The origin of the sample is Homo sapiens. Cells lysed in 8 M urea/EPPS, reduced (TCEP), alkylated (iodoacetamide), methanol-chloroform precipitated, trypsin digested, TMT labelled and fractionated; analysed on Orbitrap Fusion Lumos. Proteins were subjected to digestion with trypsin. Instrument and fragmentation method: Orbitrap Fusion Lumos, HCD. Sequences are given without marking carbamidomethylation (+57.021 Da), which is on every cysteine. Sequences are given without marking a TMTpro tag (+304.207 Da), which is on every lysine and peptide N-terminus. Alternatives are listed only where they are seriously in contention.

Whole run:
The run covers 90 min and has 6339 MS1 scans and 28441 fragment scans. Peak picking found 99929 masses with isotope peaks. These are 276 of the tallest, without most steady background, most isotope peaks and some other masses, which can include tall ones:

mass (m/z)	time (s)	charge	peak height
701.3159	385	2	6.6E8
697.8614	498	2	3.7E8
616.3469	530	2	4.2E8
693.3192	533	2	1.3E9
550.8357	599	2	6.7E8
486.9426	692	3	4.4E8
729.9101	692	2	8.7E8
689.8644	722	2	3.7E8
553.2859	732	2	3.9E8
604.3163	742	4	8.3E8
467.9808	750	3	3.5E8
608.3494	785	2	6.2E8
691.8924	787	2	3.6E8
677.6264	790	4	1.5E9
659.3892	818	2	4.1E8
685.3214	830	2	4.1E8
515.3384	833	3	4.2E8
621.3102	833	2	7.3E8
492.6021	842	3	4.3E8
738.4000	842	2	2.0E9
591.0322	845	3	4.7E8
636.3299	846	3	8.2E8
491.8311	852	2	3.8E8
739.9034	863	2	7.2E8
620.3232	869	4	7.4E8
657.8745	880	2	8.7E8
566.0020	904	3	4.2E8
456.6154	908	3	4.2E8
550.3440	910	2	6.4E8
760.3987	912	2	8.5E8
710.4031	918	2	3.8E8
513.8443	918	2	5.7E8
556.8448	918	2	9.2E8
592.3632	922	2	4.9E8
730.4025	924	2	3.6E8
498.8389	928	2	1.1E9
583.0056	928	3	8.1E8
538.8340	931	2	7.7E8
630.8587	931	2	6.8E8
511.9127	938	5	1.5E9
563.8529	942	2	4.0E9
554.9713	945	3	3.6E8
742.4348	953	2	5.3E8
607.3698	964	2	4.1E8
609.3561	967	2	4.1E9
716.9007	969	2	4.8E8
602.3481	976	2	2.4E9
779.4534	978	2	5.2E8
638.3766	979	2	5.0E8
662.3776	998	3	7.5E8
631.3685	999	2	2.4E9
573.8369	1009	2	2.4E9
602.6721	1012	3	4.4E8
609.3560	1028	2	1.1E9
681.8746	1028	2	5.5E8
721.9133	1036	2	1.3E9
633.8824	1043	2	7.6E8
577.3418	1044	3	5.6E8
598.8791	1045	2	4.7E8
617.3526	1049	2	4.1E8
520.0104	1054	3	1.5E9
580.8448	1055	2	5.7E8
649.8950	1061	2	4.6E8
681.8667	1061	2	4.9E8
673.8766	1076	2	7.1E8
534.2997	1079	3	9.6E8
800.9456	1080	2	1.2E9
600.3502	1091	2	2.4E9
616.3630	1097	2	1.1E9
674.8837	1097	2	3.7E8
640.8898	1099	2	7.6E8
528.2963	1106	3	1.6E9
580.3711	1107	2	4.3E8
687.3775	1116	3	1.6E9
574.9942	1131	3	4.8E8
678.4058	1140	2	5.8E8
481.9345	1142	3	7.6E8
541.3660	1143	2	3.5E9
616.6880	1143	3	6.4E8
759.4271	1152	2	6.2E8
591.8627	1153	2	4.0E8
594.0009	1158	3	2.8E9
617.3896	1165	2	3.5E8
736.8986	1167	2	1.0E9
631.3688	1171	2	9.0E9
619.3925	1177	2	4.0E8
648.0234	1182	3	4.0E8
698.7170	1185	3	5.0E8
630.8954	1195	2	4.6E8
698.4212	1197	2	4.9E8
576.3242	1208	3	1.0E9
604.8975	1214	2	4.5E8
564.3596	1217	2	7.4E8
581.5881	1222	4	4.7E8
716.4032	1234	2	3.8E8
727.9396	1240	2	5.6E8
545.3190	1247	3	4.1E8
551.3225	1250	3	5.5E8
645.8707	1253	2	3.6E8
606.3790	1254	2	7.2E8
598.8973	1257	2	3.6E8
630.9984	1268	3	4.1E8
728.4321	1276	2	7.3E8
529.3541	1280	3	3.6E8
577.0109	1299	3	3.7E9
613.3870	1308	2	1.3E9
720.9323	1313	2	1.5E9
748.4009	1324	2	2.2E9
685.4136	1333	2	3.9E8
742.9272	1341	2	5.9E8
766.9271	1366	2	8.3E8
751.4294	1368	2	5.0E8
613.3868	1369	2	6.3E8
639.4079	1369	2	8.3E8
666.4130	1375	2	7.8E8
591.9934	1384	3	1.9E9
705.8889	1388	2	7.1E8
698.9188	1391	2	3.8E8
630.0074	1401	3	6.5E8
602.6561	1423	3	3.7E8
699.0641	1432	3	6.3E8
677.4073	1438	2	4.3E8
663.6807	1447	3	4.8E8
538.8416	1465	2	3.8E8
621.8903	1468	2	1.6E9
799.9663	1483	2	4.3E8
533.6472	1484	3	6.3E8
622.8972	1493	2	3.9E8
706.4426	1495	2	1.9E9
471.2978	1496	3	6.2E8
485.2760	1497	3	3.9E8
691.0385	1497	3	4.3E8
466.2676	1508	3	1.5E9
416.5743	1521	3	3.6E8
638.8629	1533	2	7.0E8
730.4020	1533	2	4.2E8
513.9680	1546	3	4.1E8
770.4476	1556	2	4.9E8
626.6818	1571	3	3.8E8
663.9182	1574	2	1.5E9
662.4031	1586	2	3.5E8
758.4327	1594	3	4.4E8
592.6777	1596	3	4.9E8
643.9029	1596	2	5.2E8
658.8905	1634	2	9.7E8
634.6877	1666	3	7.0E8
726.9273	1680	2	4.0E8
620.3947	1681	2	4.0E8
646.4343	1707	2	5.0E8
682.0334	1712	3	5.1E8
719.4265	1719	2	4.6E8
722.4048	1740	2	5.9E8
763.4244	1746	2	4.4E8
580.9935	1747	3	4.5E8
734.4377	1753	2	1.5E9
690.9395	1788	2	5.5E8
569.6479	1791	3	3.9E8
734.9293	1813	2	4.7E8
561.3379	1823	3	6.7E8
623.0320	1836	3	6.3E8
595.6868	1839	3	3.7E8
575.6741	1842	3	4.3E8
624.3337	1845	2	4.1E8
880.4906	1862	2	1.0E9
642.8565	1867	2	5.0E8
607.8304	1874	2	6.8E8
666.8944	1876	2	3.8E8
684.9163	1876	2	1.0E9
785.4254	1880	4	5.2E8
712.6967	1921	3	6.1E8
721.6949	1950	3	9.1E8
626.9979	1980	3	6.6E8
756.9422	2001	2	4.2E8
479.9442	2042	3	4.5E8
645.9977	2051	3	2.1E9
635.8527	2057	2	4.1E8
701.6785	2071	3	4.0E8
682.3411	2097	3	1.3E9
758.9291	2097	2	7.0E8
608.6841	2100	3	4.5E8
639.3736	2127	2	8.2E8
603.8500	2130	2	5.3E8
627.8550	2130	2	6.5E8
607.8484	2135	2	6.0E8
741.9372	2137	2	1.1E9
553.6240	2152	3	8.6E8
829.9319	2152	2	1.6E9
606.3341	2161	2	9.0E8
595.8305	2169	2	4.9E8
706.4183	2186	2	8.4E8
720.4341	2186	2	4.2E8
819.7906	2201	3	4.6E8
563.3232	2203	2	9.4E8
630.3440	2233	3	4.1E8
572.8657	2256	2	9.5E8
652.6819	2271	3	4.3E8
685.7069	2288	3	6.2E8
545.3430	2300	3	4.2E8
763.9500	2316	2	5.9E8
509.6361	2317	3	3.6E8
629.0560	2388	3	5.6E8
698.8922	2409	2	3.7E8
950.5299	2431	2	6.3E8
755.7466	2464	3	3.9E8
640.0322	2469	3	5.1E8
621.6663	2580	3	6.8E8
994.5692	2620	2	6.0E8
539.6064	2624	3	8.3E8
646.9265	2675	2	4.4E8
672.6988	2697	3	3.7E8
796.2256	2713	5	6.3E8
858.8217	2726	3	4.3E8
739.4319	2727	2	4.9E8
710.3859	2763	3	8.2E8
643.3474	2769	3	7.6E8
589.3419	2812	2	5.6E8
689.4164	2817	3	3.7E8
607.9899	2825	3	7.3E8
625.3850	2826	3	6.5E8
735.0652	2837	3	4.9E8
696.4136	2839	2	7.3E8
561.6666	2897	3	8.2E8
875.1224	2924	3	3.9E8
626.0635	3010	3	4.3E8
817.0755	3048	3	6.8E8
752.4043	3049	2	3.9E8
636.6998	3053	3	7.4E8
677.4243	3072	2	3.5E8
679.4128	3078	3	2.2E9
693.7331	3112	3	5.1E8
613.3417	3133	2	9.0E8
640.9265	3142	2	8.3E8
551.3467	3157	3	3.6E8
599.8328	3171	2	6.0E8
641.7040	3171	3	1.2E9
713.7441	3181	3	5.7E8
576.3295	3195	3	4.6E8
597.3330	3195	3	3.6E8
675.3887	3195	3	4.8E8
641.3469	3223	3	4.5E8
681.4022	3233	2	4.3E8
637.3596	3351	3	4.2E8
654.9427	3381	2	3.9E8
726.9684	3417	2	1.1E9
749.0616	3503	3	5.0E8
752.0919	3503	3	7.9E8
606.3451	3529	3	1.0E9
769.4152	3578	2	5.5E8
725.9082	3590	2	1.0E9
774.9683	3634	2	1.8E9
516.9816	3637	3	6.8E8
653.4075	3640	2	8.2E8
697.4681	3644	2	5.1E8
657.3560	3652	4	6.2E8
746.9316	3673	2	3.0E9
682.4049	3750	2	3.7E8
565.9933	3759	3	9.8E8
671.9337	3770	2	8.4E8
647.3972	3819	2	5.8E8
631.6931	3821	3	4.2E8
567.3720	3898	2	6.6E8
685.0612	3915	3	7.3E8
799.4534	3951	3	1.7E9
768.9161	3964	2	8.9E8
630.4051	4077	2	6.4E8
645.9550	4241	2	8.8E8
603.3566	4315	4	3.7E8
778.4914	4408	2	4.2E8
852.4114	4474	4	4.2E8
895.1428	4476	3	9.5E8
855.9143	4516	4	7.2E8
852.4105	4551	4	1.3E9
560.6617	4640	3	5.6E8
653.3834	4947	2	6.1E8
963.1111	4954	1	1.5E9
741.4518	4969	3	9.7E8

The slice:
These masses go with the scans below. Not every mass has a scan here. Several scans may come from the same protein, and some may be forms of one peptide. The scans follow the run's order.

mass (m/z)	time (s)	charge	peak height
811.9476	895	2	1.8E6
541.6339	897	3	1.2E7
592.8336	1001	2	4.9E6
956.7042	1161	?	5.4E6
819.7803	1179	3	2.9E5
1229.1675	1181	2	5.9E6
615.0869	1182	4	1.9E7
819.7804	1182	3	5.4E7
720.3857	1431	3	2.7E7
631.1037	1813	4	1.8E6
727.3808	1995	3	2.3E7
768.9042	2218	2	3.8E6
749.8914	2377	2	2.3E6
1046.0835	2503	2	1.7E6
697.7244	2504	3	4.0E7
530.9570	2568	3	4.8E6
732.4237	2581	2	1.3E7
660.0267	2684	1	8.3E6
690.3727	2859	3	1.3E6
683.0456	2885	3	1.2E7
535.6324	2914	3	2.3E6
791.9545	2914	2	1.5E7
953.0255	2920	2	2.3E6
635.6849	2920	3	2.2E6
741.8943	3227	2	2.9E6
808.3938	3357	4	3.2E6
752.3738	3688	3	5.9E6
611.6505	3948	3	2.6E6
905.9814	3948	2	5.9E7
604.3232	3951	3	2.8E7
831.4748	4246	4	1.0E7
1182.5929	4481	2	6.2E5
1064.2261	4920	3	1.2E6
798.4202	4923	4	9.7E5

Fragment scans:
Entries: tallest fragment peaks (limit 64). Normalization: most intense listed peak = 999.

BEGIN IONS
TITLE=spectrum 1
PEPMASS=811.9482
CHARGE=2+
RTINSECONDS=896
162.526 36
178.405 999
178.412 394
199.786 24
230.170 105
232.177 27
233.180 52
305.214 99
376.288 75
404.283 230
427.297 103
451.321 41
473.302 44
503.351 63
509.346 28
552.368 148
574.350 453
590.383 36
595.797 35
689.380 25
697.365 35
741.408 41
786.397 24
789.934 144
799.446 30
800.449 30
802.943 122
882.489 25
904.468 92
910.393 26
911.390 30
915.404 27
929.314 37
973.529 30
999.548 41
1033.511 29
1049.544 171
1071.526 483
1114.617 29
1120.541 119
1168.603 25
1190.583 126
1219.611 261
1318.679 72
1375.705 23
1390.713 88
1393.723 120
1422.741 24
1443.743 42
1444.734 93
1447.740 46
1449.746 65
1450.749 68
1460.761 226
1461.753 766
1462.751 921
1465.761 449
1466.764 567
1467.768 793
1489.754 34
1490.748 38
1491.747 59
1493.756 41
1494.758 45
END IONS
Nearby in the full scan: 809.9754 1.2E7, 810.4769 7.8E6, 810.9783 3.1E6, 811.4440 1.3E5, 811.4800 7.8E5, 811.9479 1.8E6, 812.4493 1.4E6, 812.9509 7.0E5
Ions assigned: y1 = 451.321 | y2 = 552.368 | y5 = 882.489 | y6 = 1033.511 | y7 = 1120.541 | y8 = 1219.611 | b1 = 404.283 | b2 = 503.351 | b3 = 590.383 | b4 = 741.408 | b7 = 1071.526 | a1 = 376.288 | prec-H2O 2+ = 802.943 | intact tag = 305.214
Interpretation: VVSETNDTK, carrying a sodium ion in place of a proton (+21.982 Da) at an undetermined site, fairly high, 90%
From: Keratin, type I cytoskeletal 18 (KRT18, P05783) (or a close relative)

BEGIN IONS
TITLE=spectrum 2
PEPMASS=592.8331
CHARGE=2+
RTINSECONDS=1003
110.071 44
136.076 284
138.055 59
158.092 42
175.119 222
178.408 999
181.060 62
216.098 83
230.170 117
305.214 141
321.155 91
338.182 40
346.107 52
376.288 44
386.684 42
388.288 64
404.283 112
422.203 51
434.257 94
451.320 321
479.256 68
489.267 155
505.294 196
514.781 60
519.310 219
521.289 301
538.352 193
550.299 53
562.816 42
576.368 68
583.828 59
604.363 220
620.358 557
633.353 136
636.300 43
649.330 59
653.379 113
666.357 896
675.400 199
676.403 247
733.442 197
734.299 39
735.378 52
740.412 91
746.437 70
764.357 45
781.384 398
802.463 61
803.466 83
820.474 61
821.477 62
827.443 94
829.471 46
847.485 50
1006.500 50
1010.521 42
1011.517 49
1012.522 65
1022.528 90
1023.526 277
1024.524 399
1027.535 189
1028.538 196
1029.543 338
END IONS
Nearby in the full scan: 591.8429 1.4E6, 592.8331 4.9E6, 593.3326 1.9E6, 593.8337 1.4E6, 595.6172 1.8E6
Ions assigned: y1 = 175.119 | y2 = 338.182 | y5 = 666.357 | y6 = 781.384 | b1 = 404.283 | b2 = 519.310 | b3 = 633.353 | b4 = 746.437 | b5 = 847.485 | y1-NH3 = 158.092 | y2-NH3 = 321.155 | y3-NH3 = 422.203 | y5-NH3 = 649.330 | y6-NH3 = 764.357 | b5-H2O = 829.471 | a1 = 376.288 | prec-H2O 2+ = 583.828 | imm Y = 136.076 | intact tag = 305.214
Interpretation: VDNLTYR, high, 99%
From: Serine/arginine-rich splicing factor 2 (SRSF2, Q01130) (or a close relative)

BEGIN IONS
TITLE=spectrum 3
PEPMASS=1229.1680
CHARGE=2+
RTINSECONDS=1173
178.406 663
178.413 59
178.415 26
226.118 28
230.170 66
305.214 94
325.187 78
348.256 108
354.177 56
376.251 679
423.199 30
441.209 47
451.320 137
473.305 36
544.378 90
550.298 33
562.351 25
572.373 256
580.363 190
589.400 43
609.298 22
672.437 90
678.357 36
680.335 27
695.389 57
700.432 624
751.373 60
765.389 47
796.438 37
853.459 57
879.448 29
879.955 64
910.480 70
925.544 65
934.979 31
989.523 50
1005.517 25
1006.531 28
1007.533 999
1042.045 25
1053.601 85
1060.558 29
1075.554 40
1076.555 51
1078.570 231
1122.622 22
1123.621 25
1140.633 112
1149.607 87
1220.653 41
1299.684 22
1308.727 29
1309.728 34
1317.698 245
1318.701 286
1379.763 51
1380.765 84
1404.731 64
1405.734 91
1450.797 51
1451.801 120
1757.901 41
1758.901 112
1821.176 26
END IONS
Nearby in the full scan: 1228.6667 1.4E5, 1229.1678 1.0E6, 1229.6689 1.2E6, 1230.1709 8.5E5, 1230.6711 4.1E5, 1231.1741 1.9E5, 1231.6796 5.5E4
Ions assigned: y1 = 451.320 | y2 = 580.363 | y3 = 695.389 | y4 = 796.438 | y5 = 853.459 | y6 = 910.480 | y7 = 1007.533 | y8 = 1078.570 | y9 = 1149.607 | y10 = 1220.653 | y11 = 1317.698 | y12 = 1404.731 | y15 = 1757.901 | y15 2+ = 879.448 | b1 = 376.251 | b2 = 473.305 | b3 = 572.373 | b4 = 700.432 | b6 = 925.544 | b7 = 1053.601 | b8 = 1140.633 | b10 = 1308.727 | b11 = 1379.763 | b12 = 1450.797 | y2-H2O = 562.351 | y3-NH3 = 678.357 | y7-H2O = 989.523 | y8-H2O = 1060.558 | y11-H2O = 1299.684 | b8-H2O = 1122.622 | a1 = 348.256 | a3 = 544.378 | a4 = 672.437 | internal-QP = 226.118 | internal-PVQ = 325.187 | internal-QPQ = 354.177 | internal-PQQS = 441.209 | internal-PVQPQ = 550.298 | internal-PQQSPA = 609.298 | intact tag = 305.214 | b8-H2O iso1 = 1123.621 | b10 iso1 = 1309.728 | y11 iso1 = 1318.701 | b11 iso1 = 1380.765 | y12 iso1 = 1405.734
Interpretation: APVQPQQSPAAAPGGTDEK, high, 99%
From: 26S proteasome non-ATPase regulatory subunit 2 (PSMD2, Q13200)

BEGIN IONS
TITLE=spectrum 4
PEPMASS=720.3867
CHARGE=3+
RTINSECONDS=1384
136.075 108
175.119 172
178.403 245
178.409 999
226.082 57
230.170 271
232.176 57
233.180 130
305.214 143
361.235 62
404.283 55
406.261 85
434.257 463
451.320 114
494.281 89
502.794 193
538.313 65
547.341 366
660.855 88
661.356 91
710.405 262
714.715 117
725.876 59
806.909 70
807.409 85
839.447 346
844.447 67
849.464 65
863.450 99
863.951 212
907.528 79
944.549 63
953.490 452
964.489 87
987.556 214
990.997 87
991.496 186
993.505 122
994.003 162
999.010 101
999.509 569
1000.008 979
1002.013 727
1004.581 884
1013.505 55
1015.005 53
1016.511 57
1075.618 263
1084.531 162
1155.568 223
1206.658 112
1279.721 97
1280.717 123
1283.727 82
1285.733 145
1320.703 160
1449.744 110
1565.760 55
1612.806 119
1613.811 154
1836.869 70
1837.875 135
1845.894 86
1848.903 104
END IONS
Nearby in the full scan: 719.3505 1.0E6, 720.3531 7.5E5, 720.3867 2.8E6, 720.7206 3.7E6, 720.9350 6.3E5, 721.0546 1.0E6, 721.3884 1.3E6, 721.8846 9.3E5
Ions assigned: y1 = 175.119 | y3 2+ = 361.235 | y5 = 907.528 | y6 = 1004.581 | y6 2+ = 502.794 | y7 = 1075.618 | y7 2+ = 538.313 | y8 = 1206.658 | y9 = 1320.703 | y9 2+ = 660.855 | y10 = 1449.744 | y11 = 1612.806 | y11 2+ = 806.909 | y12 2+ = 863.450 | b1 = 434.257 | b2 = 547.341 | b3 = 710.405 | b4 = 839.447 | b5 = 953.490 | b6 = 1084.531 | b7 = 1155.568 | y6-NH3 = 987.556 | y6-NH3 2+ = 494.281 | a1 = 406.261 | prec-NH3 3+ = 714.715 | imm Y = 136.075 | intact tag = 305.214 | y9 2+ iso1 = 661.356 | y11 2+ iso1 = 807.409 | y11 iso1 = 1613.811
Interpretation: EIYENMAPGENKR, high, 99%
From: 26S proteasome non-ATPase regulatory subunit 2 (PSMD2, Q13200)

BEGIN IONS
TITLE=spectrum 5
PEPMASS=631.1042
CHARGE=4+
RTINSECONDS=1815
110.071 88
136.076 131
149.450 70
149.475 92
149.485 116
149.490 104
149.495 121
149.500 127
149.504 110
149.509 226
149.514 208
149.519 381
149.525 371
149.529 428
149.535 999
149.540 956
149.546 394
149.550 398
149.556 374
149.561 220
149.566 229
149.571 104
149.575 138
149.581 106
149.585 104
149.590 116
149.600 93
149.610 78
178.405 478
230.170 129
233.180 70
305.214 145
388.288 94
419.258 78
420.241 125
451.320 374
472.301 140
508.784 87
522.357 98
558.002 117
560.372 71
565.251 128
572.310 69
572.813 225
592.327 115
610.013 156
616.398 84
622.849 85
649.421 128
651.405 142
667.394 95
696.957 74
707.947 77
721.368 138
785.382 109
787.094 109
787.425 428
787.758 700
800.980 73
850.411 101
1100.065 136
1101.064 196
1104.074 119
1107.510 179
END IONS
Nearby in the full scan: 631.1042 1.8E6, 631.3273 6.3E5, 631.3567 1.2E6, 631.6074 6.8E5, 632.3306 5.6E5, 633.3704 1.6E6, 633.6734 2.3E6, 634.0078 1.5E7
Ions assigned: nothing assigned
Interpretation: no confident match

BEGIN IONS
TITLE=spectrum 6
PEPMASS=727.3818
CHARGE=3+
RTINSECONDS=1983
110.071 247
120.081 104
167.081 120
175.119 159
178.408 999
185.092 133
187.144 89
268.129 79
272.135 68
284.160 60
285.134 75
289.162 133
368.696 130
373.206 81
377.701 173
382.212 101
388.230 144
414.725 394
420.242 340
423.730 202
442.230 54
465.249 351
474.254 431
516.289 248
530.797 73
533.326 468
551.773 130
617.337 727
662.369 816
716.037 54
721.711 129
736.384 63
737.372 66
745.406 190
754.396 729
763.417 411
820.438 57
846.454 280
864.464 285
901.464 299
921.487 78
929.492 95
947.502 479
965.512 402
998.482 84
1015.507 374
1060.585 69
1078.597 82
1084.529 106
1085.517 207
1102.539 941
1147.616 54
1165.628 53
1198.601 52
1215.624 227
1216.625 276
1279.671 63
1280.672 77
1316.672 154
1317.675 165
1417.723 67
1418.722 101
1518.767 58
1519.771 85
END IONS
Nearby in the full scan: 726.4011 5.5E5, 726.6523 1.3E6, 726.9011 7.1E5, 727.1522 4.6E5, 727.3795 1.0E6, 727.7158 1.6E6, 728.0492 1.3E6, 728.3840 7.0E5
Ions assigned: y1 = 175.119 | y2 = 289.162 | y3 = 388.230 | y4 = 516.289 | y5 = 617.337 | y6 = 754.396 | y6 2+ = 377.701 | y7 = 901.464 | y8 = 1015.507 | y9 = 1102.539 | y9 2+ = 551.773 | y10 = 1215.624 | y11 = 1316.672 | y12 = 1417.723 | y13 = 1518.767 | b1 = 420.242 | b2 = 533.326 | b3 = 662.369 | b4 = 763.417 | b5 = 864.464 | b6 = 965.512 | b7 = 1078.597 | b8 = 1165.628 | b9 = 1279.671 | y2-NH3 = 272.135 | y6-H2O = 736.384 | y6-NH3 = 737.372 | y6-H2O 2+ = 368.696 | y7-H2O 2+ = 442.230 | y8-NH3 = 998.482 | y9-H2O = 1084.529 | y9-NH3 = 1085.517 | y10-NH3 = 1198.601 | b4-H2O = 745.406 | b5-H2O = 846.454 | b6-H2O = 947.502 | b7-H2O = 1060.585 | b8-H2O = 1147.616 | prec-NH3 3+ = 721.711 | internal-FH = 285.134 | imm H = 110.071 | imm F = 120.081 | y10 iso1 = 1216.625 | b9 iso1 = 1280.672 | y11 iso1 = 1317.675 | y12 iso1 = 1418.722 | y13 iso1 = 1519.771
Interpretation: DIETTTISNFHTQVNR, high, 99%
From: Lysine-specific demethylase 9 (RSBN1, Q5VWQ0)

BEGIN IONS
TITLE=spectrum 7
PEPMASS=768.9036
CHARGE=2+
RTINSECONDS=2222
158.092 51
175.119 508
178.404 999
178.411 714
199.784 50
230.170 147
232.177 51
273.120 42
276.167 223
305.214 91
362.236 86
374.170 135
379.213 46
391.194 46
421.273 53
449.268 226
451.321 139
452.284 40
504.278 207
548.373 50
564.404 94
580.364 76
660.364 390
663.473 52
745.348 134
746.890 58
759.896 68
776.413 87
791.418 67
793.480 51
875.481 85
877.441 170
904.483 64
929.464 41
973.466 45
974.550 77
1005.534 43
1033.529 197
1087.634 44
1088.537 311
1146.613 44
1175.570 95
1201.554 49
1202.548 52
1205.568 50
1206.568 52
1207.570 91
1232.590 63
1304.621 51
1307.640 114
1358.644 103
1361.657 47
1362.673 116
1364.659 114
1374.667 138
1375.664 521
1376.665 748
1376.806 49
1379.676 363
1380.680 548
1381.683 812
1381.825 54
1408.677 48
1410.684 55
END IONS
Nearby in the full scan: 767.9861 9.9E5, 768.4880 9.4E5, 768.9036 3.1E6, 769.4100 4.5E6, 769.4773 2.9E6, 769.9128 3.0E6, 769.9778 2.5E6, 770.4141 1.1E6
Ions assigned: y1 = 175.119 | y3 = 391.194 | y4 = 504.278 | y7 = 877.441 | y9 = 1088.537 | y10 = 1175.570 | b1 = 362.236 | b2 = 449.268 | b4 = 660.364 | b6 = 904.483 | b7 = 1033.529 | b8 = 1146.613 | y1-NH3 = 158.092 | y2-NH3 = 273.120 | y3-NH3 = 374.170 | y8-H2O = 973.466 | a2 = 421.273 | a7 = 1005.534 | prec-H2O 2+ = 759.896 | intact tag = 305.214
Interpretation: GSPNPFEITDR, high, 99%
From: Transmembrane protein 104 (TMEM104, Q8NE00)

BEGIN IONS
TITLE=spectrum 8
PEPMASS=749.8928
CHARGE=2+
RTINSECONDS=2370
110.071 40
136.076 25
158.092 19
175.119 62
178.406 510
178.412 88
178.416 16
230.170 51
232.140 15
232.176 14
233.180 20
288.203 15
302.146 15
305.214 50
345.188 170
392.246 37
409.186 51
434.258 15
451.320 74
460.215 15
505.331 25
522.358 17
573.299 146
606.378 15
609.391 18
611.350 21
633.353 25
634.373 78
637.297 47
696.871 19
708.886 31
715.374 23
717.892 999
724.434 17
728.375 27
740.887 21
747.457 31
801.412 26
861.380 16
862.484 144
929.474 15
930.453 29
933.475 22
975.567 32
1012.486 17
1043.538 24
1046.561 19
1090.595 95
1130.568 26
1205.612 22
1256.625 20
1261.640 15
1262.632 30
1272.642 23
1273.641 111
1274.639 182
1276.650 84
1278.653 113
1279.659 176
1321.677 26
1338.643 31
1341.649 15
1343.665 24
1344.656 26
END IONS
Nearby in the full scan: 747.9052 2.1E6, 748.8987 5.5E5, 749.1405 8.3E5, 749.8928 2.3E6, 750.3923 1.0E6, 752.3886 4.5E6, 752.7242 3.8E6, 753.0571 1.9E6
Ions assigned: y1 = 175.119 | y3 = 409.186 | y5 = 637.297 | b1 = 392.246 | b2 = 505.331 | b3 = 634.373 | b4 = 747.457 | b5 = 862.484 | b6 = 975.567 | b7 = 1090.595 | y1-NH3 = 158.092 | y3-CH4SO = 345.188 | y4-CH4SO = 460.215 | y5-CH4SO = 573.299 | y7-CH4SO = 801.412 | y8-CH4SO = 930.453 | y9-CH4SO = 1043.538 | a3 = 606.378 | prec-CH4SO 2+ = 717.892 | prec-H2O 2+ = 740.887 | intact tag = 305.214
Interpretation: SLEIDLDSM[+15.9949]R, high, 99%
From: Keratin, type I cytoskeletal 18 (KRT18, P05783) (or a close relative)

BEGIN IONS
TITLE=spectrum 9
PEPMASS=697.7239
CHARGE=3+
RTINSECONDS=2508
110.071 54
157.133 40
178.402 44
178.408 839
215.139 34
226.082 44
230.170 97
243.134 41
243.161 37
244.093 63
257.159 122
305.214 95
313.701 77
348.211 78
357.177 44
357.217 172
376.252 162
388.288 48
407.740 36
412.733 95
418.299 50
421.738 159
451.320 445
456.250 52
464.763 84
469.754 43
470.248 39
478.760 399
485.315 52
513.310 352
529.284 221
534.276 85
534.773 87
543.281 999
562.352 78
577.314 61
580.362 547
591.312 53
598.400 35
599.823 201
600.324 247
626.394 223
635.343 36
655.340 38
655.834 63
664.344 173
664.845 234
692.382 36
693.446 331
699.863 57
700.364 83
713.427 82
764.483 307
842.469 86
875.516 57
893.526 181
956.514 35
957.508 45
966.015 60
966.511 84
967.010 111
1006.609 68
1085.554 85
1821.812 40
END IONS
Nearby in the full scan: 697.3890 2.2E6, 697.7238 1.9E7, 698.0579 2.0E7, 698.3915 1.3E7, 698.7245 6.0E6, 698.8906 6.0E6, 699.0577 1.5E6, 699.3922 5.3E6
Ions assigned: y1 = 451.320 | y2 = 580.362 | y3 = 693.446 | y4 = 764.483 | y5 = 893.526 | y6 = 1006.609 | b1 = 376.252 | b2 = 513.310 | b2 2+ = 257.159 | b3 = 626.394 | b3 2+ = 313.701 | b4 = 713.427 | b4 2+ = 357.217 | b5 = 842.469 | b5 2+ = 421.738 | b6 = 956.514 | b6 2+ = 478.760 | b7 = 1085.554 | b7 2+ = 543.281 | b8 2+ = 599.823 | b9 2+ = 664.344 | b10 2+ = 699.863 | y2-H2O = 562.352 | y5-H2O = 875.516 | b4-H2O 2+ = 348.211 | b5-H2O 2+ = 412.733 | b6-H2O 2+ = 469.754 | b6-NH3 2+ = 470.248 | b7-H2O 2+ = 534.276 | b7-NH3 2+ = 534.773 | b8-NH3 2+ = 591.312 | b9-H2O 2+ = 655.340 | b9-NH3 2+ = 655.834 | a2 = 485.315 | a3 = 598.400 | internal-EL-CO = 215.139 | internal-EN-H2O = 226.082 | internal-EL = 243.134 | internal-EN = 244.093 | internal-NEL = 357.177 | imm H = 110.071 | intact tag = 305.214 | b8 2+ iso1 = 600.324 | b9 2+ iso1 = 664.845 | b10 2+ iso1 = 700.364
Interpretation: AHLSENELEALEK, high, 99%
From: RNA-binding protein 10 (RBM10, P98175)

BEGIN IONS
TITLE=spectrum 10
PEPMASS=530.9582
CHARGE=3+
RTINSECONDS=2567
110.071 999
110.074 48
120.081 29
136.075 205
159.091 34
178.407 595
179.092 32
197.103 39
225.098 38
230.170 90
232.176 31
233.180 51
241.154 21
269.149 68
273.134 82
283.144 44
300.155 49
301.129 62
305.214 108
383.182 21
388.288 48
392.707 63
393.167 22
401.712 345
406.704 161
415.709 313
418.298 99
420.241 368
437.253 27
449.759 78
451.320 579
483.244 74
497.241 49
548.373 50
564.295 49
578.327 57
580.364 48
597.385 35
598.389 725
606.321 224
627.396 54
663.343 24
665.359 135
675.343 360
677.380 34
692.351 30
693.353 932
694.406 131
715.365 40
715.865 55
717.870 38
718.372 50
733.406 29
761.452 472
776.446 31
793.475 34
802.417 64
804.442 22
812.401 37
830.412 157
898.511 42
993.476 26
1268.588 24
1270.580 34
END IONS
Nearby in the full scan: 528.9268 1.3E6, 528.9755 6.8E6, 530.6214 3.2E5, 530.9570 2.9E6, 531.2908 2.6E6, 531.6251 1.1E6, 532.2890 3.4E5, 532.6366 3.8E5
Ions assigned: y1 = 451.320 | y2 = 598.389 | y3 = 761.452 | y4 = 898.511 | y4 2+ = 449.759 | b1 = 420.241 | b2 = 606.321 | b3 = 693.353 | b4 = 830.412 | b4 2+ = 415.709 | b5 = 993.476 | b5 2+ = 497.241 | b3-H2O = 675.343 | b4-H2O = 812.401 | b4-H2O 2+ = 406.704 | a2 = 578.327 | a3 = 665.359 | a4 = 802.417 | internal-SH-CO = 197.103 | internal-SH = 225.098 | internal-HY-CO = 273.134 | internal-HY = 301.129 | imm H = 110.071 | imm F = 120.081 | imm Y = 136.075 | imm W = 159.091 | intact tag = 305.214
Interpretation: DWSHYFK, high, 99%
From: Keratin, type I cytoskeletal 18 (KRT18, P05783) (or a close relative)

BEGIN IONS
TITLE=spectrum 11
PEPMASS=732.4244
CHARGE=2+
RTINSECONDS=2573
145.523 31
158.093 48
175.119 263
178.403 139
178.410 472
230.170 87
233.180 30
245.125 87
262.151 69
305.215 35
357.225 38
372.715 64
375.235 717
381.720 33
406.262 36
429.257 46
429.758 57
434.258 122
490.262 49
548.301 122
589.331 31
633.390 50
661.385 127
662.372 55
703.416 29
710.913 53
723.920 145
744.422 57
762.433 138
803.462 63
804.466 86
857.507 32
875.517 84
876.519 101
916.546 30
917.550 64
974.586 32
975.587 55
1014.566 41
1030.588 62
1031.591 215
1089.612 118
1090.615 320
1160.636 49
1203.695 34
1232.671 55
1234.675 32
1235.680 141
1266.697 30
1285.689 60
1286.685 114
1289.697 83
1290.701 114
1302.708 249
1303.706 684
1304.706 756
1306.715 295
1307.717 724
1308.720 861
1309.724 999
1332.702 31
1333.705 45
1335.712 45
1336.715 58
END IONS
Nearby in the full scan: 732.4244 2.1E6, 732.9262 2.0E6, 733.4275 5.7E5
Ions assigned: y1 = 175.119 | y2 = 262.151 | y3 = 375.235 | y4 = 490.262 | y5 = 589.331 | y7 = 803.462 | y8 = 916.546 | y9 = 1030.588 | b1 = 434.258 | b2 = 548.301 | b3 = 661.385 | b4 = 762.433 | b5 = 875.517 | b6 = 974.586 | b7 = 1089.612 | y1-NH3 = 158.093 | y2-NH3 = 245.125 | y3-H2O = 357.225 | b4-H2O = 744.422 | b5-H2O = 857.507 | a1 = 406.262 | a3 = 633.390 | intact tag = 305.215
Interpretation: ENITIVDISR, high, 99%
From: Transmembrane protein 126A (TMEM126A, Q9H061)

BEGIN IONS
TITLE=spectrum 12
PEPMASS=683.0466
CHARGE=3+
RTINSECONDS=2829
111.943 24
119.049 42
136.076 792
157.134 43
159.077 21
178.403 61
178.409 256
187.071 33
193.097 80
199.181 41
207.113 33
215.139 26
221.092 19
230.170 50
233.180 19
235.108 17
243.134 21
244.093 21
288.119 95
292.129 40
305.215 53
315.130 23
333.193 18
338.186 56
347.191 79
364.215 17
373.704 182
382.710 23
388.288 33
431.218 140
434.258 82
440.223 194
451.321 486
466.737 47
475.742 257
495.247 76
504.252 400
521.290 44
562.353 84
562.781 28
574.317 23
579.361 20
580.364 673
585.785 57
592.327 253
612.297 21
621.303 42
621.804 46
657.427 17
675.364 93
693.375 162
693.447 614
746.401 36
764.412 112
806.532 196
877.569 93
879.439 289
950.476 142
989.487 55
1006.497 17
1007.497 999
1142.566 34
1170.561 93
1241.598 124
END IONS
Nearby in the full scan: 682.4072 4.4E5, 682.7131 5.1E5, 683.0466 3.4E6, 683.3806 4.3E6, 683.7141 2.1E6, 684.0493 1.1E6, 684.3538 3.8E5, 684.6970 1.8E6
Ions assigned: y1 = 451.321 | y2 = 580.364 | y3 = 693.447 | y4 = 806.532 | y5 = 877.569 | b1 = 434.258 | b2 = 521.290 | b3 = 592.327 | b4 = 693.375 | b5 = 764.412 | b6 = 879.439 | b7 = 950.476 | b8 = 1007.497 | b9 = 1170.561 | b10 = 1241.598 | y2-H2O = 562.353 | b3-H2O = 574.317 | b4-H2O = 675.364 | b5-H2O = 746.401 | b8-H2O = 989.487 | a9 = 1142.566 | internal-SA = 159.077 | internal-AD = 187.071 | internal-GY-CO = 193.097 | internal-YA-CO = 207.113 | internal-LE-CO = 215.139 | internal-GY = 221.092 | internal-YA = 235.108 | internal-LE = 243.134 | internal-DAG = 244.093 | internal-TAD = 288.119 | internal-AGY = 292.129 | internal-ADAG = 315.130 | imm Y = 136.076 | intact tag = 305.215
Interpretation: ESATADAGYAILEK, high, 99%
From: RNA-binding protein 10 (RBM10, P98175)

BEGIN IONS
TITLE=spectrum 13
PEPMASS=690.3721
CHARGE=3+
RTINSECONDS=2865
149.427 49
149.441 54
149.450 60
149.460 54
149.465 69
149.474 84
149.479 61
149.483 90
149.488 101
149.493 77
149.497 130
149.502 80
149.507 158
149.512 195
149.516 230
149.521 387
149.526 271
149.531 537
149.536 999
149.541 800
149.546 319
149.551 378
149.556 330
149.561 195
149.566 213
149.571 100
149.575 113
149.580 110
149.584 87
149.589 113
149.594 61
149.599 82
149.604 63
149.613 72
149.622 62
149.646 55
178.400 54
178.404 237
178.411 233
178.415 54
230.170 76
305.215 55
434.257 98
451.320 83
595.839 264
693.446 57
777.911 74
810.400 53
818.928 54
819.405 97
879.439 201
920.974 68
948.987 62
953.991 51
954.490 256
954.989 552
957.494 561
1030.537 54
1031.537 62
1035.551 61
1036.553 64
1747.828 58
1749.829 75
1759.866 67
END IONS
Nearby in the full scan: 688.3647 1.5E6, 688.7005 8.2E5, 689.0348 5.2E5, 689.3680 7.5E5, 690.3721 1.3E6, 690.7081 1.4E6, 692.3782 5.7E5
Ions assigned: nothing assigned
Interpretation: no reliable match

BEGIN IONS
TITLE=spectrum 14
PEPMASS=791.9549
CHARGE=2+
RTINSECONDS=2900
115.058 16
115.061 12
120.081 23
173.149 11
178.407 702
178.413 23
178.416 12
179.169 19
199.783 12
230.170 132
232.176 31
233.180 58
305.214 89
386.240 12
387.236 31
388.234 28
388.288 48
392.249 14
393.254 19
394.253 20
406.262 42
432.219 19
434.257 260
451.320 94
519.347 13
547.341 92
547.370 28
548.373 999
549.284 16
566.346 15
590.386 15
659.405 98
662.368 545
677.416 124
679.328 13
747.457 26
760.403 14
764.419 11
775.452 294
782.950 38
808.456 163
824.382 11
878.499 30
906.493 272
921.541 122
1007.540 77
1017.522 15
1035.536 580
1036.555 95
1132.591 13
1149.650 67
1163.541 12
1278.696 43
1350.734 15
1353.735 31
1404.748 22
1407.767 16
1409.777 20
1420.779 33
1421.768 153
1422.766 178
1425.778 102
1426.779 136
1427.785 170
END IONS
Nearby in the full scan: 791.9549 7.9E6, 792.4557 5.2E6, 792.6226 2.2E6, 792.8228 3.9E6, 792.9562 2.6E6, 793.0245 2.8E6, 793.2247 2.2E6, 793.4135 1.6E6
Ions assigned: y1 = 451.320 | y2 = 548.373 | y3 = 677.416 | y4 = 808.456 | y5 = 921.541 | y7 = 1149.650 | b1 = 434.257 | b2 = 547.341 | b3 = 662.368 | b4 = 775.452 | b5 = 906.493 | b6 = 1035.536 | b7 = 1132.591 | y3-H2O = 659.405 | b6-H2O = 1017.522 | a1 = 406.262 | a2 = 519.347 | a4 = 747.457 | a5 = 878.499 | a6 = 1007.540 | prec-H2O 2+ = 782.950 | intact tag = 305.214
Interpretation: ELDIMEPK, high, 99%
From: 26S proteasome non-ATPase regulatory subunit 2 (PSMD2, Q13200)

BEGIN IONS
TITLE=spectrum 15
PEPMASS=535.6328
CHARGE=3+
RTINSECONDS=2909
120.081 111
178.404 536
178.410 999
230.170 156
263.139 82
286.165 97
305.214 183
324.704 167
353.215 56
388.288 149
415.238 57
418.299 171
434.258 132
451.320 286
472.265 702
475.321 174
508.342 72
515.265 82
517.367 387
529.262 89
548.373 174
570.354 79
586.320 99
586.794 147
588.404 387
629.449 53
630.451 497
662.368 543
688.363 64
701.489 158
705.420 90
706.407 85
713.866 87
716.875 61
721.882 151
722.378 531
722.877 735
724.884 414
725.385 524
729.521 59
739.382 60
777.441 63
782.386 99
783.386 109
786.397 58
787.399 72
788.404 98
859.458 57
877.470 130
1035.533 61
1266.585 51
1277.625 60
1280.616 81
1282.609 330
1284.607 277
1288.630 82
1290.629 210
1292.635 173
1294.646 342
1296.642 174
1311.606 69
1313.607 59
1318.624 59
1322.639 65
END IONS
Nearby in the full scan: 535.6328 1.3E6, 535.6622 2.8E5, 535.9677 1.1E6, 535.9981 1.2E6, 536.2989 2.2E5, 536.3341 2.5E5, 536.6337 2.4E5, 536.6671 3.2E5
Compared with scan 14, this peptide measures about 21.98 Da heavier. Shared peaks include that scan's b1, b3, y1 and y2.
Ions assigned: y1 = 451.320 | y2 = 548.373 | y5 2+ = 472.265 | y7 2+ = 586.320 | b1 = 434.258 | b3 = 662.368 | intact tag = 305.214
Interpretation: ELDIMEPK with a sodium ion in place of a proton (+21.982 Da) (unlocalised), fairly high, 90%
From: 26S proteasome non-ATPase regulatory subunit 2 (PSMD2, Q13200)

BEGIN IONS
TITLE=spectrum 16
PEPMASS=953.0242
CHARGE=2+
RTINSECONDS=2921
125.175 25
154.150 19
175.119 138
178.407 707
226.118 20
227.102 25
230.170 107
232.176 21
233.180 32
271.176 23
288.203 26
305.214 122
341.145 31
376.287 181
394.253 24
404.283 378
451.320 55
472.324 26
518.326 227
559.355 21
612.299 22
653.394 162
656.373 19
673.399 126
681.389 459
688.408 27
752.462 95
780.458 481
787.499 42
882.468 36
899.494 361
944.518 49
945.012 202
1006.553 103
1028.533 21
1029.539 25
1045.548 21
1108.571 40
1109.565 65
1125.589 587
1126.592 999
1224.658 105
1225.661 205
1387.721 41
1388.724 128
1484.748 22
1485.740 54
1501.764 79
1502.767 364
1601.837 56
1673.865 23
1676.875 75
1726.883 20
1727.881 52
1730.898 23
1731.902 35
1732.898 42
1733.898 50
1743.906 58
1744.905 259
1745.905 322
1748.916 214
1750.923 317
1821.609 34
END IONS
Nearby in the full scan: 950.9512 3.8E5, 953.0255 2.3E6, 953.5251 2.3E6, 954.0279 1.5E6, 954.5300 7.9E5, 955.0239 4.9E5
Ions assigned: y1 = 175.119 | y2 = 288.203 | y4 = 472.324 | y5 = 559.355 | y6 = 673.399 | y8 = 899.494 | y9 = 1028.533 | y10 = 1125.589 | y11 = 1224.658 | y12 = 1387.721 | y13 = 1501.764 | b1 = 404.283 | b2 = 518.326 | b3 = 681.389 | b4 = 780.458 | b6 = 1006.553 | y2-NH3 = 271.176 | y6-NH3 = 656.373 | y8-NH3 = 882.468 | y10-NH3 = 1108.571 | y13-NH3 = 1484.748 | a1 = 376.287 | a3 = 653.394 | a4 = 752.462 | prec-NH3 2+ = 944.518 | internal-PE = 227.102 | internal-PEN = 341.145 | internal-PENSAL = 612.299 | intact tag = 305.214 | y9 iso1 = 1029.539
Interpretation: VNYVPEPENSALLR, high, 99%
From: 26S proteasome non-ATPase regulatory subunit 2 (PSMD2, Q13200)

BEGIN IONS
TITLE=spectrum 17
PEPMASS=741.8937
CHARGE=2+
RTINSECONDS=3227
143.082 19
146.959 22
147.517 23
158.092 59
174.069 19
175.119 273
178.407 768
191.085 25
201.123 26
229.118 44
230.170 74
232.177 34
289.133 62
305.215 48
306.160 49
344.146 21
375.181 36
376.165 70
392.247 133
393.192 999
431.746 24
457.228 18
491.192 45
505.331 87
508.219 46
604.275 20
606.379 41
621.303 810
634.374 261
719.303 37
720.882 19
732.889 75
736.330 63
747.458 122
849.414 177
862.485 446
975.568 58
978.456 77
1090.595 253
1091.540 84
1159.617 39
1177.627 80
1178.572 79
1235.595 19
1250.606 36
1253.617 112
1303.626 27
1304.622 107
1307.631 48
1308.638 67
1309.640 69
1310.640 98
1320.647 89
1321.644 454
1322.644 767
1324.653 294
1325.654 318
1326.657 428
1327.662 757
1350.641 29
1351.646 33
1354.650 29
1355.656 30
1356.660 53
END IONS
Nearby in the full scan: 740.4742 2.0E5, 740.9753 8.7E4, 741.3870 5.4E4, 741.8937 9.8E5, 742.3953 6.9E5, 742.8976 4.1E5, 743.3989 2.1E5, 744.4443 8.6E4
Against scan 8, this peptide measures about 16.00 Da lighter. Recurring here: that scan's b1, b2, b3, b4, b5, b6, b7 and y1. Shifted by that mass: that scan's y3 to 393.192, y5 to 621.303.
Ions assigned: y1 = 175.119 | y2 = 306.160 | y3 = 393.192 | y4 = 508.219 | y5 = 621.303 | y6 = 736.330 | y7 = 849.414 | y8 = 978.456 | y9 = 1091.540 | b1 = 392.247 | b2 = 505.331 | b3 = 634.374 | b4 = 747.458 | b5 = 862.485 | b6 = 975.568 | b7 = 1090.595 | b8 = 1177.627 | y1-NH3 = 158.092 | y2-NH3 = 289.133 | y3-H2O = 375.181 | y3-NH3 = 376.165 | y4-NH3 = 491.192 | y5-NH3 = 604.275 | y6-NH3 = 719.303 | b8-H2O = 1159.617 | a3 = 606.379 | prec-H2O 2+ = 732.889 | internal-ID-CO = 201.123 | internal-ID = 229.118 | internal-DLD = 344.146 | internal-IDLD = 457.228 | intact tag = 305.215
Interpretation: SLEIDLDSMR, high, 99%
From: Keratin, type I cytoskeletal 18 (KRT18, P05783) (or a close relative)

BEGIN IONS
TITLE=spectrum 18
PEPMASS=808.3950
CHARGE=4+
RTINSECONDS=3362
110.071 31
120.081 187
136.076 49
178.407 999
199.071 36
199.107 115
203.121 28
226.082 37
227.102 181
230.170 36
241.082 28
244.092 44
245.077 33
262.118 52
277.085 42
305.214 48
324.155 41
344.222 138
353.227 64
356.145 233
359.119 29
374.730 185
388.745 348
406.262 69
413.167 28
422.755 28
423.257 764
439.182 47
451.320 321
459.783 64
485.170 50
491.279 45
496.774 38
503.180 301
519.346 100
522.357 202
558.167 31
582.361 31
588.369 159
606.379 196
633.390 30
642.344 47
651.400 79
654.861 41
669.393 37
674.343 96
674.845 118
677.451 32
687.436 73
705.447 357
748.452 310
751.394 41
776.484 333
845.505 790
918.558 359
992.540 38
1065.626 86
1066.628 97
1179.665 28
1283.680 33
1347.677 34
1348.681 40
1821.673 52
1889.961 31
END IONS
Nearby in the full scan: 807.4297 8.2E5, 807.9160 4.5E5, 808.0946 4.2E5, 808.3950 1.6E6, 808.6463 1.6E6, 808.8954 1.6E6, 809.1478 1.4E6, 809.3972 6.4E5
Ions assigned: y1 = 451.320 | y2 = 522.357 | y3 = 651.400 | y4 = 748.452 | y4 2+ = 374.730 | y5 = 845.505 | y5 2+ = 423.257 | y6 = 992.540 | y6 2+ = 496.774 | y9 = 1347.677 | y9 2+ = 674.343 | b1 = 406.262 | b2 = 519.346 | b3 = 606.379 | b4 = 705.447 | b5 = 776.484 | b7 = 918.558 | b8 = 1065.626 | b9 = 1179.665 | y3-H2O = 633.390 | y9-CH4SO = 1283.680 | y9-CH4SO 2+ = 642.344 | b3-H2O = 588.369 | b4-H2O = 687.436 | a4 = 677.451 | internal-EP-CO = 199.107 | internal-NE-H2O = 226.082 | internal-EP = 227.102 | internal-NE = 244.092 | internal-ED = 245.077 | internal-FN = 262.118 | internal-EM[+15.9949] = 277.085 | internal-PPE = 324.155 | internal-EPE = 356.145 | internal-NED = 359.119 | internal-PEEM[+15.9949] = 503.180 | imm F = 120.081 | intact tag = 305.214 | y9 2+ iso1 = 674.845 | b8 iso1 = 1066.628 | y9 iso1 = 1348.681
Interpretation: TLSVAAAFNEDEDSEPEEM[+15.9949]PPEAK, high, 99%
From: PEST proteolytic signal-containing nuclear protein (PCNP, Q8WW12)

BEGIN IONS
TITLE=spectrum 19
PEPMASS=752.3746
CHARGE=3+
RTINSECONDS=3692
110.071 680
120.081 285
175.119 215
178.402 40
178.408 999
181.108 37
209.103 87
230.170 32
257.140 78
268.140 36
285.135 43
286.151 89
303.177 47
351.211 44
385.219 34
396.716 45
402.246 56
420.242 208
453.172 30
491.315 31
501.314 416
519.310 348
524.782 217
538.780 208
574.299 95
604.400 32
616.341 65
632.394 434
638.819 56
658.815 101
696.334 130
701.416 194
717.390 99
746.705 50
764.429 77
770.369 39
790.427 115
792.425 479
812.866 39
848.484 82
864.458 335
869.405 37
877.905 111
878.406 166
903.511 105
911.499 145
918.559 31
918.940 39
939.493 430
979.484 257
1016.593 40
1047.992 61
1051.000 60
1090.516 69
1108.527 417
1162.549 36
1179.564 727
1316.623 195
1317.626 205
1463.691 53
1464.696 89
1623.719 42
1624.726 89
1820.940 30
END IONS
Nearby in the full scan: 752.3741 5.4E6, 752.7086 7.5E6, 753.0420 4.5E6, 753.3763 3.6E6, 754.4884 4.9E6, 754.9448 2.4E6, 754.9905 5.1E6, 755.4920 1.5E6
Ions assigned: y1 = 175.119 | y2 = 303.177 | y3 = 402.246 | y4 = 501.314 | y5 = 616.341 | y6 = 717.390 | y7 = 864.458 | y8 = 979.484 | y9 = 1108.527 | y10 = 1179.564 | y11 = 1316.623 | y11 2+ = 658.815 | y12 = 1463.691 | y13 = 1623.719 | b1 = 420.242 | b2 = 519.310 | b3 = 632.394 | b4 = 792.425 | b5 = 939.493 | b6 2+ = 538.780 | b7 2+ = 574.299 | b8 2+ = 638.819 | b9 2+ = 696.334 | b12 2+ = 877.905 | y2-NH3 = 286.151 | y3-NH3 = 385.219 | y9-H2O = 1090.516 | a2 = 491.315 | a3 = 604.400 | a4 = 764.429 | a5 = 911.499 | prec-NH3 3+ = 746.705 | internal-HA-CO = 181.108 | internal-HA = 209.103 | internal-FH-CO = 257.140 | internal-FH = 285.135 | internal-HAED = 453.172 | imm H = 110.071 | imm F = 120.081 | b12 2+ iso1 = 878.406 | y11 iso1 = 1317.626 | y12 iso1 = 1464.696
Interpretation: DVICFHAEDFTDVVQR, high, 99%
From: Lysine-specific demethylase 9 (RSBN1, Q5VWQ0)

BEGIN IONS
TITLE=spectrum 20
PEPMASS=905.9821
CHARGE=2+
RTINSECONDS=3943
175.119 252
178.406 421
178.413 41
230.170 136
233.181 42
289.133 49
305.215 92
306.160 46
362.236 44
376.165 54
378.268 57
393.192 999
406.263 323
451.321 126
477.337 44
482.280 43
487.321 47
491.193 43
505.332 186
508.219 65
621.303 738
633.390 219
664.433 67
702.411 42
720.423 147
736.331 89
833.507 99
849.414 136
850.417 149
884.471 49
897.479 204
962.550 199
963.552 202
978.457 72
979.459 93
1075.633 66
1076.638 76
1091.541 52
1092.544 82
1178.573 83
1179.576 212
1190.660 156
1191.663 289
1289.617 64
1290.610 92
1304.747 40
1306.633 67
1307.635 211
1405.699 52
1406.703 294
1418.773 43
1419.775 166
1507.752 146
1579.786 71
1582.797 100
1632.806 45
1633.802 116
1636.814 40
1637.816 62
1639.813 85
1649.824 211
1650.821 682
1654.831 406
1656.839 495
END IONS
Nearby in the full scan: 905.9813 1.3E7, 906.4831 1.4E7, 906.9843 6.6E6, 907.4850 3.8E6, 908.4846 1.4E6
Compared with scan 17, this peptide measures about 328.18 Da heavier. Shared peaks include scan 17's y2, y3, y4, y5, y6, y7, y8 and y9. Moved by the same mass: that scan's b1 to 720.423 (b4 here), b2 to 833.507 (b5 here), b3 to 962.550 (b6 here), b4 to 1075.633 (b7 here), b5 to 1190.660 (b8 here).
Ions assigned: y1 = 175.119 | y2 = 306.160 | y3 = 393.192 | y4 = 508.219 | y5 = 621.303 | y6 = 736.331 | y7 = 849.414 | y8 = 978.457 | y9 = 1091.541 | y10 = 1178.573 | y11 = 1306.633 | y12 = 1405.699 | b1 = 406.263 | b2 = 505.332 | b3 = 633.390 | b4 = 720.423 | b5 = 833.507 | b6 = 962.550 | b7 = 1075.633 | b8 = 1190.660 | b10 = 1418.773 | y2-NH3 = 289.133 | y3-NH3 = 376.165 | y4-NH3 = 491.193 | y11-NH3 = 1289.617 | b2-H2O = 487.321 | b4-H2O = 702.411 | a1 = 378.268 | a2 = 477.337 | intact tag = 305.215 | b6 iso1 = 963.552 | b7 iso1 = 1076.638 | y11-NH3 iso1 = 1290.610
Interpretation: TVQSLEIDLDSMR, high, 99%
From: Keratin, type I cytoskeletal 18 (KRT18, P05783) (or a close relative)

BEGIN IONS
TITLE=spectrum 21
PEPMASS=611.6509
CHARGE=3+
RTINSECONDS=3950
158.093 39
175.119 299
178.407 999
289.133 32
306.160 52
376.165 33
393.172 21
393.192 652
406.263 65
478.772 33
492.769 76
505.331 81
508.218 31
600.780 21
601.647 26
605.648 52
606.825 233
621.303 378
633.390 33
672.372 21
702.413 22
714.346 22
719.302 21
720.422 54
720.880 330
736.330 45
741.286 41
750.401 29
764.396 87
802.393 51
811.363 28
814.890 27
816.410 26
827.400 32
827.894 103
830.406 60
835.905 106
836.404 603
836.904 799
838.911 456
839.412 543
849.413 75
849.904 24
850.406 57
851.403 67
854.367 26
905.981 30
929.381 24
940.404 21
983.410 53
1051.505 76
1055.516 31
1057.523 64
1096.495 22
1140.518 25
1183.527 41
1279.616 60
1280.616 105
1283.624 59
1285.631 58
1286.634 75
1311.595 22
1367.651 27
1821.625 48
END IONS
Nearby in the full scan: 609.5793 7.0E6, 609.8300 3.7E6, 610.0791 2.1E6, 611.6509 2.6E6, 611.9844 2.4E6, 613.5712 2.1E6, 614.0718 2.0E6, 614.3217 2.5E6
Against scan 20, this peptide measures about 21.98 Da heavier. Recurring here: scan 20's b4, y1, y2, y3, y4, y5, y6 and y7.
Ions assigned: y1 = 175.119 | y2 = 306.160 | y3 = 393.192 | y4 = 508.218 | y5 = 621.303 | y6 = 736.330 | y7 = 849.413 | y10 2+ = 600.780 | y12 2+ = 714.346 | b1 = 406.263 | b2 = 505.331 | b3 = 633.390 | b4 = 720.422 | y1-NH3 = 158.093 | y2-NH3 = 289.133 | y3-NH3 = 376.165 | y6-NH3 = 719.302 | y8-NH3 = 983.410 | y9-NH3 = 1096.495 | y10-NH3 = 1183.527 | y11-NH3 = 1311.595 | b4-H2O = 702.413 | prec-H2O 3+ = 605.648
Interpretation: TVQSLEIDLDSMR with a sodium ion in place of a proton (+21.982 Da); the site is not settled, fairly high, 90%
From: Keratin, type I cytoskeletal 18 (KRT18, P05783) (or a close relative)

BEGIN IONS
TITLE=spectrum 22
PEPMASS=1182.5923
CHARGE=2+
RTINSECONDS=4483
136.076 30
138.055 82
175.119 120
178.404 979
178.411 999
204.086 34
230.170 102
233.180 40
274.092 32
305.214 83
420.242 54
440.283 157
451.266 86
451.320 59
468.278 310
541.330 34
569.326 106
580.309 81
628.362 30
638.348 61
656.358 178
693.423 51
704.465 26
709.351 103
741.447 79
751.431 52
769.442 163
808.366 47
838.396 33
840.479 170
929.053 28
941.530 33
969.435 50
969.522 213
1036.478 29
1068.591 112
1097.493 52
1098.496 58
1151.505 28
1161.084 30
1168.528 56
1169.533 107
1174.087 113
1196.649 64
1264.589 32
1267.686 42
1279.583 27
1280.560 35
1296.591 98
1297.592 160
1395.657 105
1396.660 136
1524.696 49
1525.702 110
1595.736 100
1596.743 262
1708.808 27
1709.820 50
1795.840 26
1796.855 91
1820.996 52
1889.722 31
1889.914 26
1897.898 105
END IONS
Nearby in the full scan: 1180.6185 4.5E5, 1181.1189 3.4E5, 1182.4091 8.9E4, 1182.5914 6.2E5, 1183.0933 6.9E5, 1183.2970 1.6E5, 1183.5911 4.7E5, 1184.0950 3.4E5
Ions assigned: y1 = 175.119 | y3 = 451.266 | y4 = 580.309 | y5 = 709.351 | y6 = 838.396 | y7 = 969.435 | y8 = 1097.493 | y9 = 1168.528 | y10 = 1296.591 | y11 = 1395.657 | y12 = 1524.696 | y13 = 1595.736 | y14 = 1708.808 | y15 = 1795.840 | b1 = 468.278 | b2 = 569.326 | b3 = 656.358 | b4 = 769.442 | b5 = 840.479 | b6 = 969.522 | b7 = 1068.591 | b8 = 1196.649 | b9 = 1267.686 | y9-NH3 = 1151.505 | b3-H2O = 638.348 | b4-H2O = 751.431 | a1 = 440.283 | a2 = 541.330 | a3 = 628.362 | a4 = 741.447 | a6 = 941.530 | prec-NH3 2+ = 1174.087 | imm Y = 136.076 | intact tag = 305.214 | y8 iso1 = 1098.496 | y11 iso1 = 1396.660 | y14 iso1 = 1709.820
Interpretation: YTSIAEVQAQMEEEYLR, high, 99%
From: Striatin-interacting protein 1 (STRIP1, Q5VSL9)

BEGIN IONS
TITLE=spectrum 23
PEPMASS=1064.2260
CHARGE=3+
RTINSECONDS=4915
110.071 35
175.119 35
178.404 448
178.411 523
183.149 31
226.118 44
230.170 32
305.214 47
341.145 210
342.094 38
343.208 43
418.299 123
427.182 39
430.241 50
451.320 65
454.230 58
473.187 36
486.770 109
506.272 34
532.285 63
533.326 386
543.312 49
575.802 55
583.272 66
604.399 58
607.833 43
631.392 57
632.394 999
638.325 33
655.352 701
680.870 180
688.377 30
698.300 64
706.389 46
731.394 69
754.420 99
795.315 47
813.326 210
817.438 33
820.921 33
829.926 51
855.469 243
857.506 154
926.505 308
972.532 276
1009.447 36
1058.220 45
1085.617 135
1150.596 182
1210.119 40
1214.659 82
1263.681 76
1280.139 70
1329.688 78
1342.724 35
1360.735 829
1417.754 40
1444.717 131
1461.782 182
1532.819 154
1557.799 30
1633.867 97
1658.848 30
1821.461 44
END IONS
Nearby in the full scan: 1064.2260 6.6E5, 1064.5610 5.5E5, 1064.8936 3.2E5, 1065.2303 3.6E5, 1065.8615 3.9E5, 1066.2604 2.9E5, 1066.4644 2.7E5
Ions assigned: y1 = 175.119 | y3 = 343.208 | y4 = 430.241 | y6 = 655.352 | y7 = 754.420 | y8 = 855.469 | y9 = 926.505 | y10 2+ = 532.285 | y11 = 1150.596 | y11 2+ = 575.802 | y12 = 1263.681 | y13 = 1360.735 | y13 2+ = 680.870 | y14 = 1461.782 | y14 2+ = 731.394 | y15 = 1532.819 | y16 = 1633.867 | y16 2+ = 817.438 | y24 2+ = 1280.139 | b1 = 418.299 | b2 = 533.326 | b3 = 632.394 | b5 = 857.506 | b6 = 972.532 | b7 = 1085.617 | b8 = 1214.659 | b9 = 1329.688 | b10 = 1444.717 | b11 = 1557.799 | b12 = 1658.848 | y6-NH3 = 638.325 | y13-H2O = 1342.724 | b20-H2O 2+ = 1210.119 | a3 = 604.399 | prec-H2O 3+ = 1058.220 | internal-PQ = 226.118 | internal-PQD = 341.145 | internal-PQDL = 454.230 | internal-DLED = 473.187 | internal-PLSHA = 506.272 | internal-PQDLE = 583.272 | internal-PQDLED = 698.300 | imm H = 110.071 | intact tag = 305.214
Interpretation: IDVPQDLEDDLTATPLSHATVPQSPAR, high, 99%
From: SNF-related serine/threonine-protein kinase (SNRK, Q9NRH2)

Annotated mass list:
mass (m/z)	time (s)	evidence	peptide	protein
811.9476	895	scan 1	VVSETNDTK plus a sodium ion in place of a proton (+21.982 Da), site not determined	KRT18 (or a close relative)
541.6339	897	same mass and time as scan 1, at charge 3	VVSETNDTK plus a sodium ion in place of a proton (+21.982 Da), site not determined	KRT18 (or a close relative)
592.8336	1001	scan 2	VDNLTYR	SRSF2 (or a close relative)
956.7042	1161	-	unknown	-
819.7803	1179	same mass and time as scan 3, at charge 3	APVQPQQSPAAAPGGTDEK	PSMD2
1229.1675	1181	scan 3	APVQPQQSPAAAPGGTDEK	PSMD2
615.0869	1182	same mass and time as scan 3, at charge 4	APVQPQQSPAAAPGGTDEK	PSMD2
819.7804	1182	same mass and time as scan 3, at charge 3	APVQPQQSPAAAPGGTDEK	PSMD2
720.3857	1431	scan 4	EIYENMAPGENKR	PSMD2
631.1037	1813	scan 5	unknown	-
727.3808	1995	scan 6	DIETTTISNFHTQVNR	RSBN1
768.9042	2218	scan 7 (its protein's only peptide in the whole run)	GSPNPFEITDR	TMEM104 (rests on one peptide)
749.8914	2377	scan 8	SLEIDLDSM[+15.9949]R	KRT18 (or a close relative)
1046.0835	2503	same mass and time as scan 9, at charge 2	AHLSENELEALEK	RBM10
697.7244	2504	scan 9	AHLSENELEALEK	RBM10
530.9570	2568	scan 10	DWSHYFK	KRT18 (or a close relative)
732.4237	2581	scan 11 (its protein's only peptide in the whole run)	ENITIVDISR	TMEM126A (rests on one peptide)
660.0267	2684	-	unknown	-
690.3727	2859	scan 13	unknown	-
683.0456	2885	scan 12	ESATADAGYAILEK	RBM10
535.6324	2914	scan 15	ELDIMEPK with a sodium ion in place of a proton (+21.982 Da) (unlocalised)	PSMD2
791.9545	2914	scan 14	ELDIMEPK	PSMD2
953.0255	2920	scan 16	VNYVPEPENSALLR	PSMD2
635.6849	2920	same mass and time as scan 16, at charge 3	VNYVPEPENSALLR	PSMD2
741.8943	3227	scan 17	SLEIDLDSMR	KRT18 (or a close relative)
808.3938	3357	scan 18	TLSVAAAFNEDEDSEPEEM[+15.9949]PPEAK	PCNP
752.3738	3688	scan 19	DVICFHAEDFTDVVQR	RSBN1
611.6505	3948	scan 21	TVQSLEIDLDSMR + a sodium ion in place of a proton (+21.982 Da) (site open)	KRT18 (or a close relative)
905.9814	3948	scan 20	TVQSLEIDLDSMR	KRT18 (or a close relative)
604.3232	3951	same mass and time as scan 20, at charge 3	TVQSLEIDLDSMR	KRT18 (or a close relative)
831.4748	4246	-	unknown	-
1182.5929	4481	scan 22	YTSIAEVQAQMEEEYLR	STRIP1
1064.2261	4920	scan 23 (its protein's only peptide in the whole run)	IDVPQDLEDDLTATPLSHATVPQSPAR	SNRK (rests on one peptide)
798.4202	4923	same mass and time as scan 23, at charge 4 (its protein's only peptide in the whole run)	IDVPQDLEDDLTATPLSHATVPQSPAR	SNRK (rests on one peptide)

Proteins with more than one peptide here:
- Scans 1, 8, 10, 17, 20 and 21: 4 peptides of Keratin, type I cytoskeletal 18 (KRT18, P05783). These scans cover residues 125-131, 302-314 and 418-426 of its 430 residues.
- Scans 3, 4, 14, 15 and 16: 4 peptides of 26S proteasome non-ATPase regulatory subunit 2 (PSMD2, Q13200). These scans cover residues 9-27, 108-120, 237-250 and 336-343 of its 908 residues.
- Scans 6 and 19: 2 peptides of Lysine-specific demethylase 9 (RSBN1, Q5VWQ0). These scans cover residues 447-462 and 618-633 of its 802 residues.
- Scans 9 and 12: 2 peptides of RNA-binding protein 10 (RBM10, P98175). These scans cover residues 686-699 and 794-806 of its 930 residues.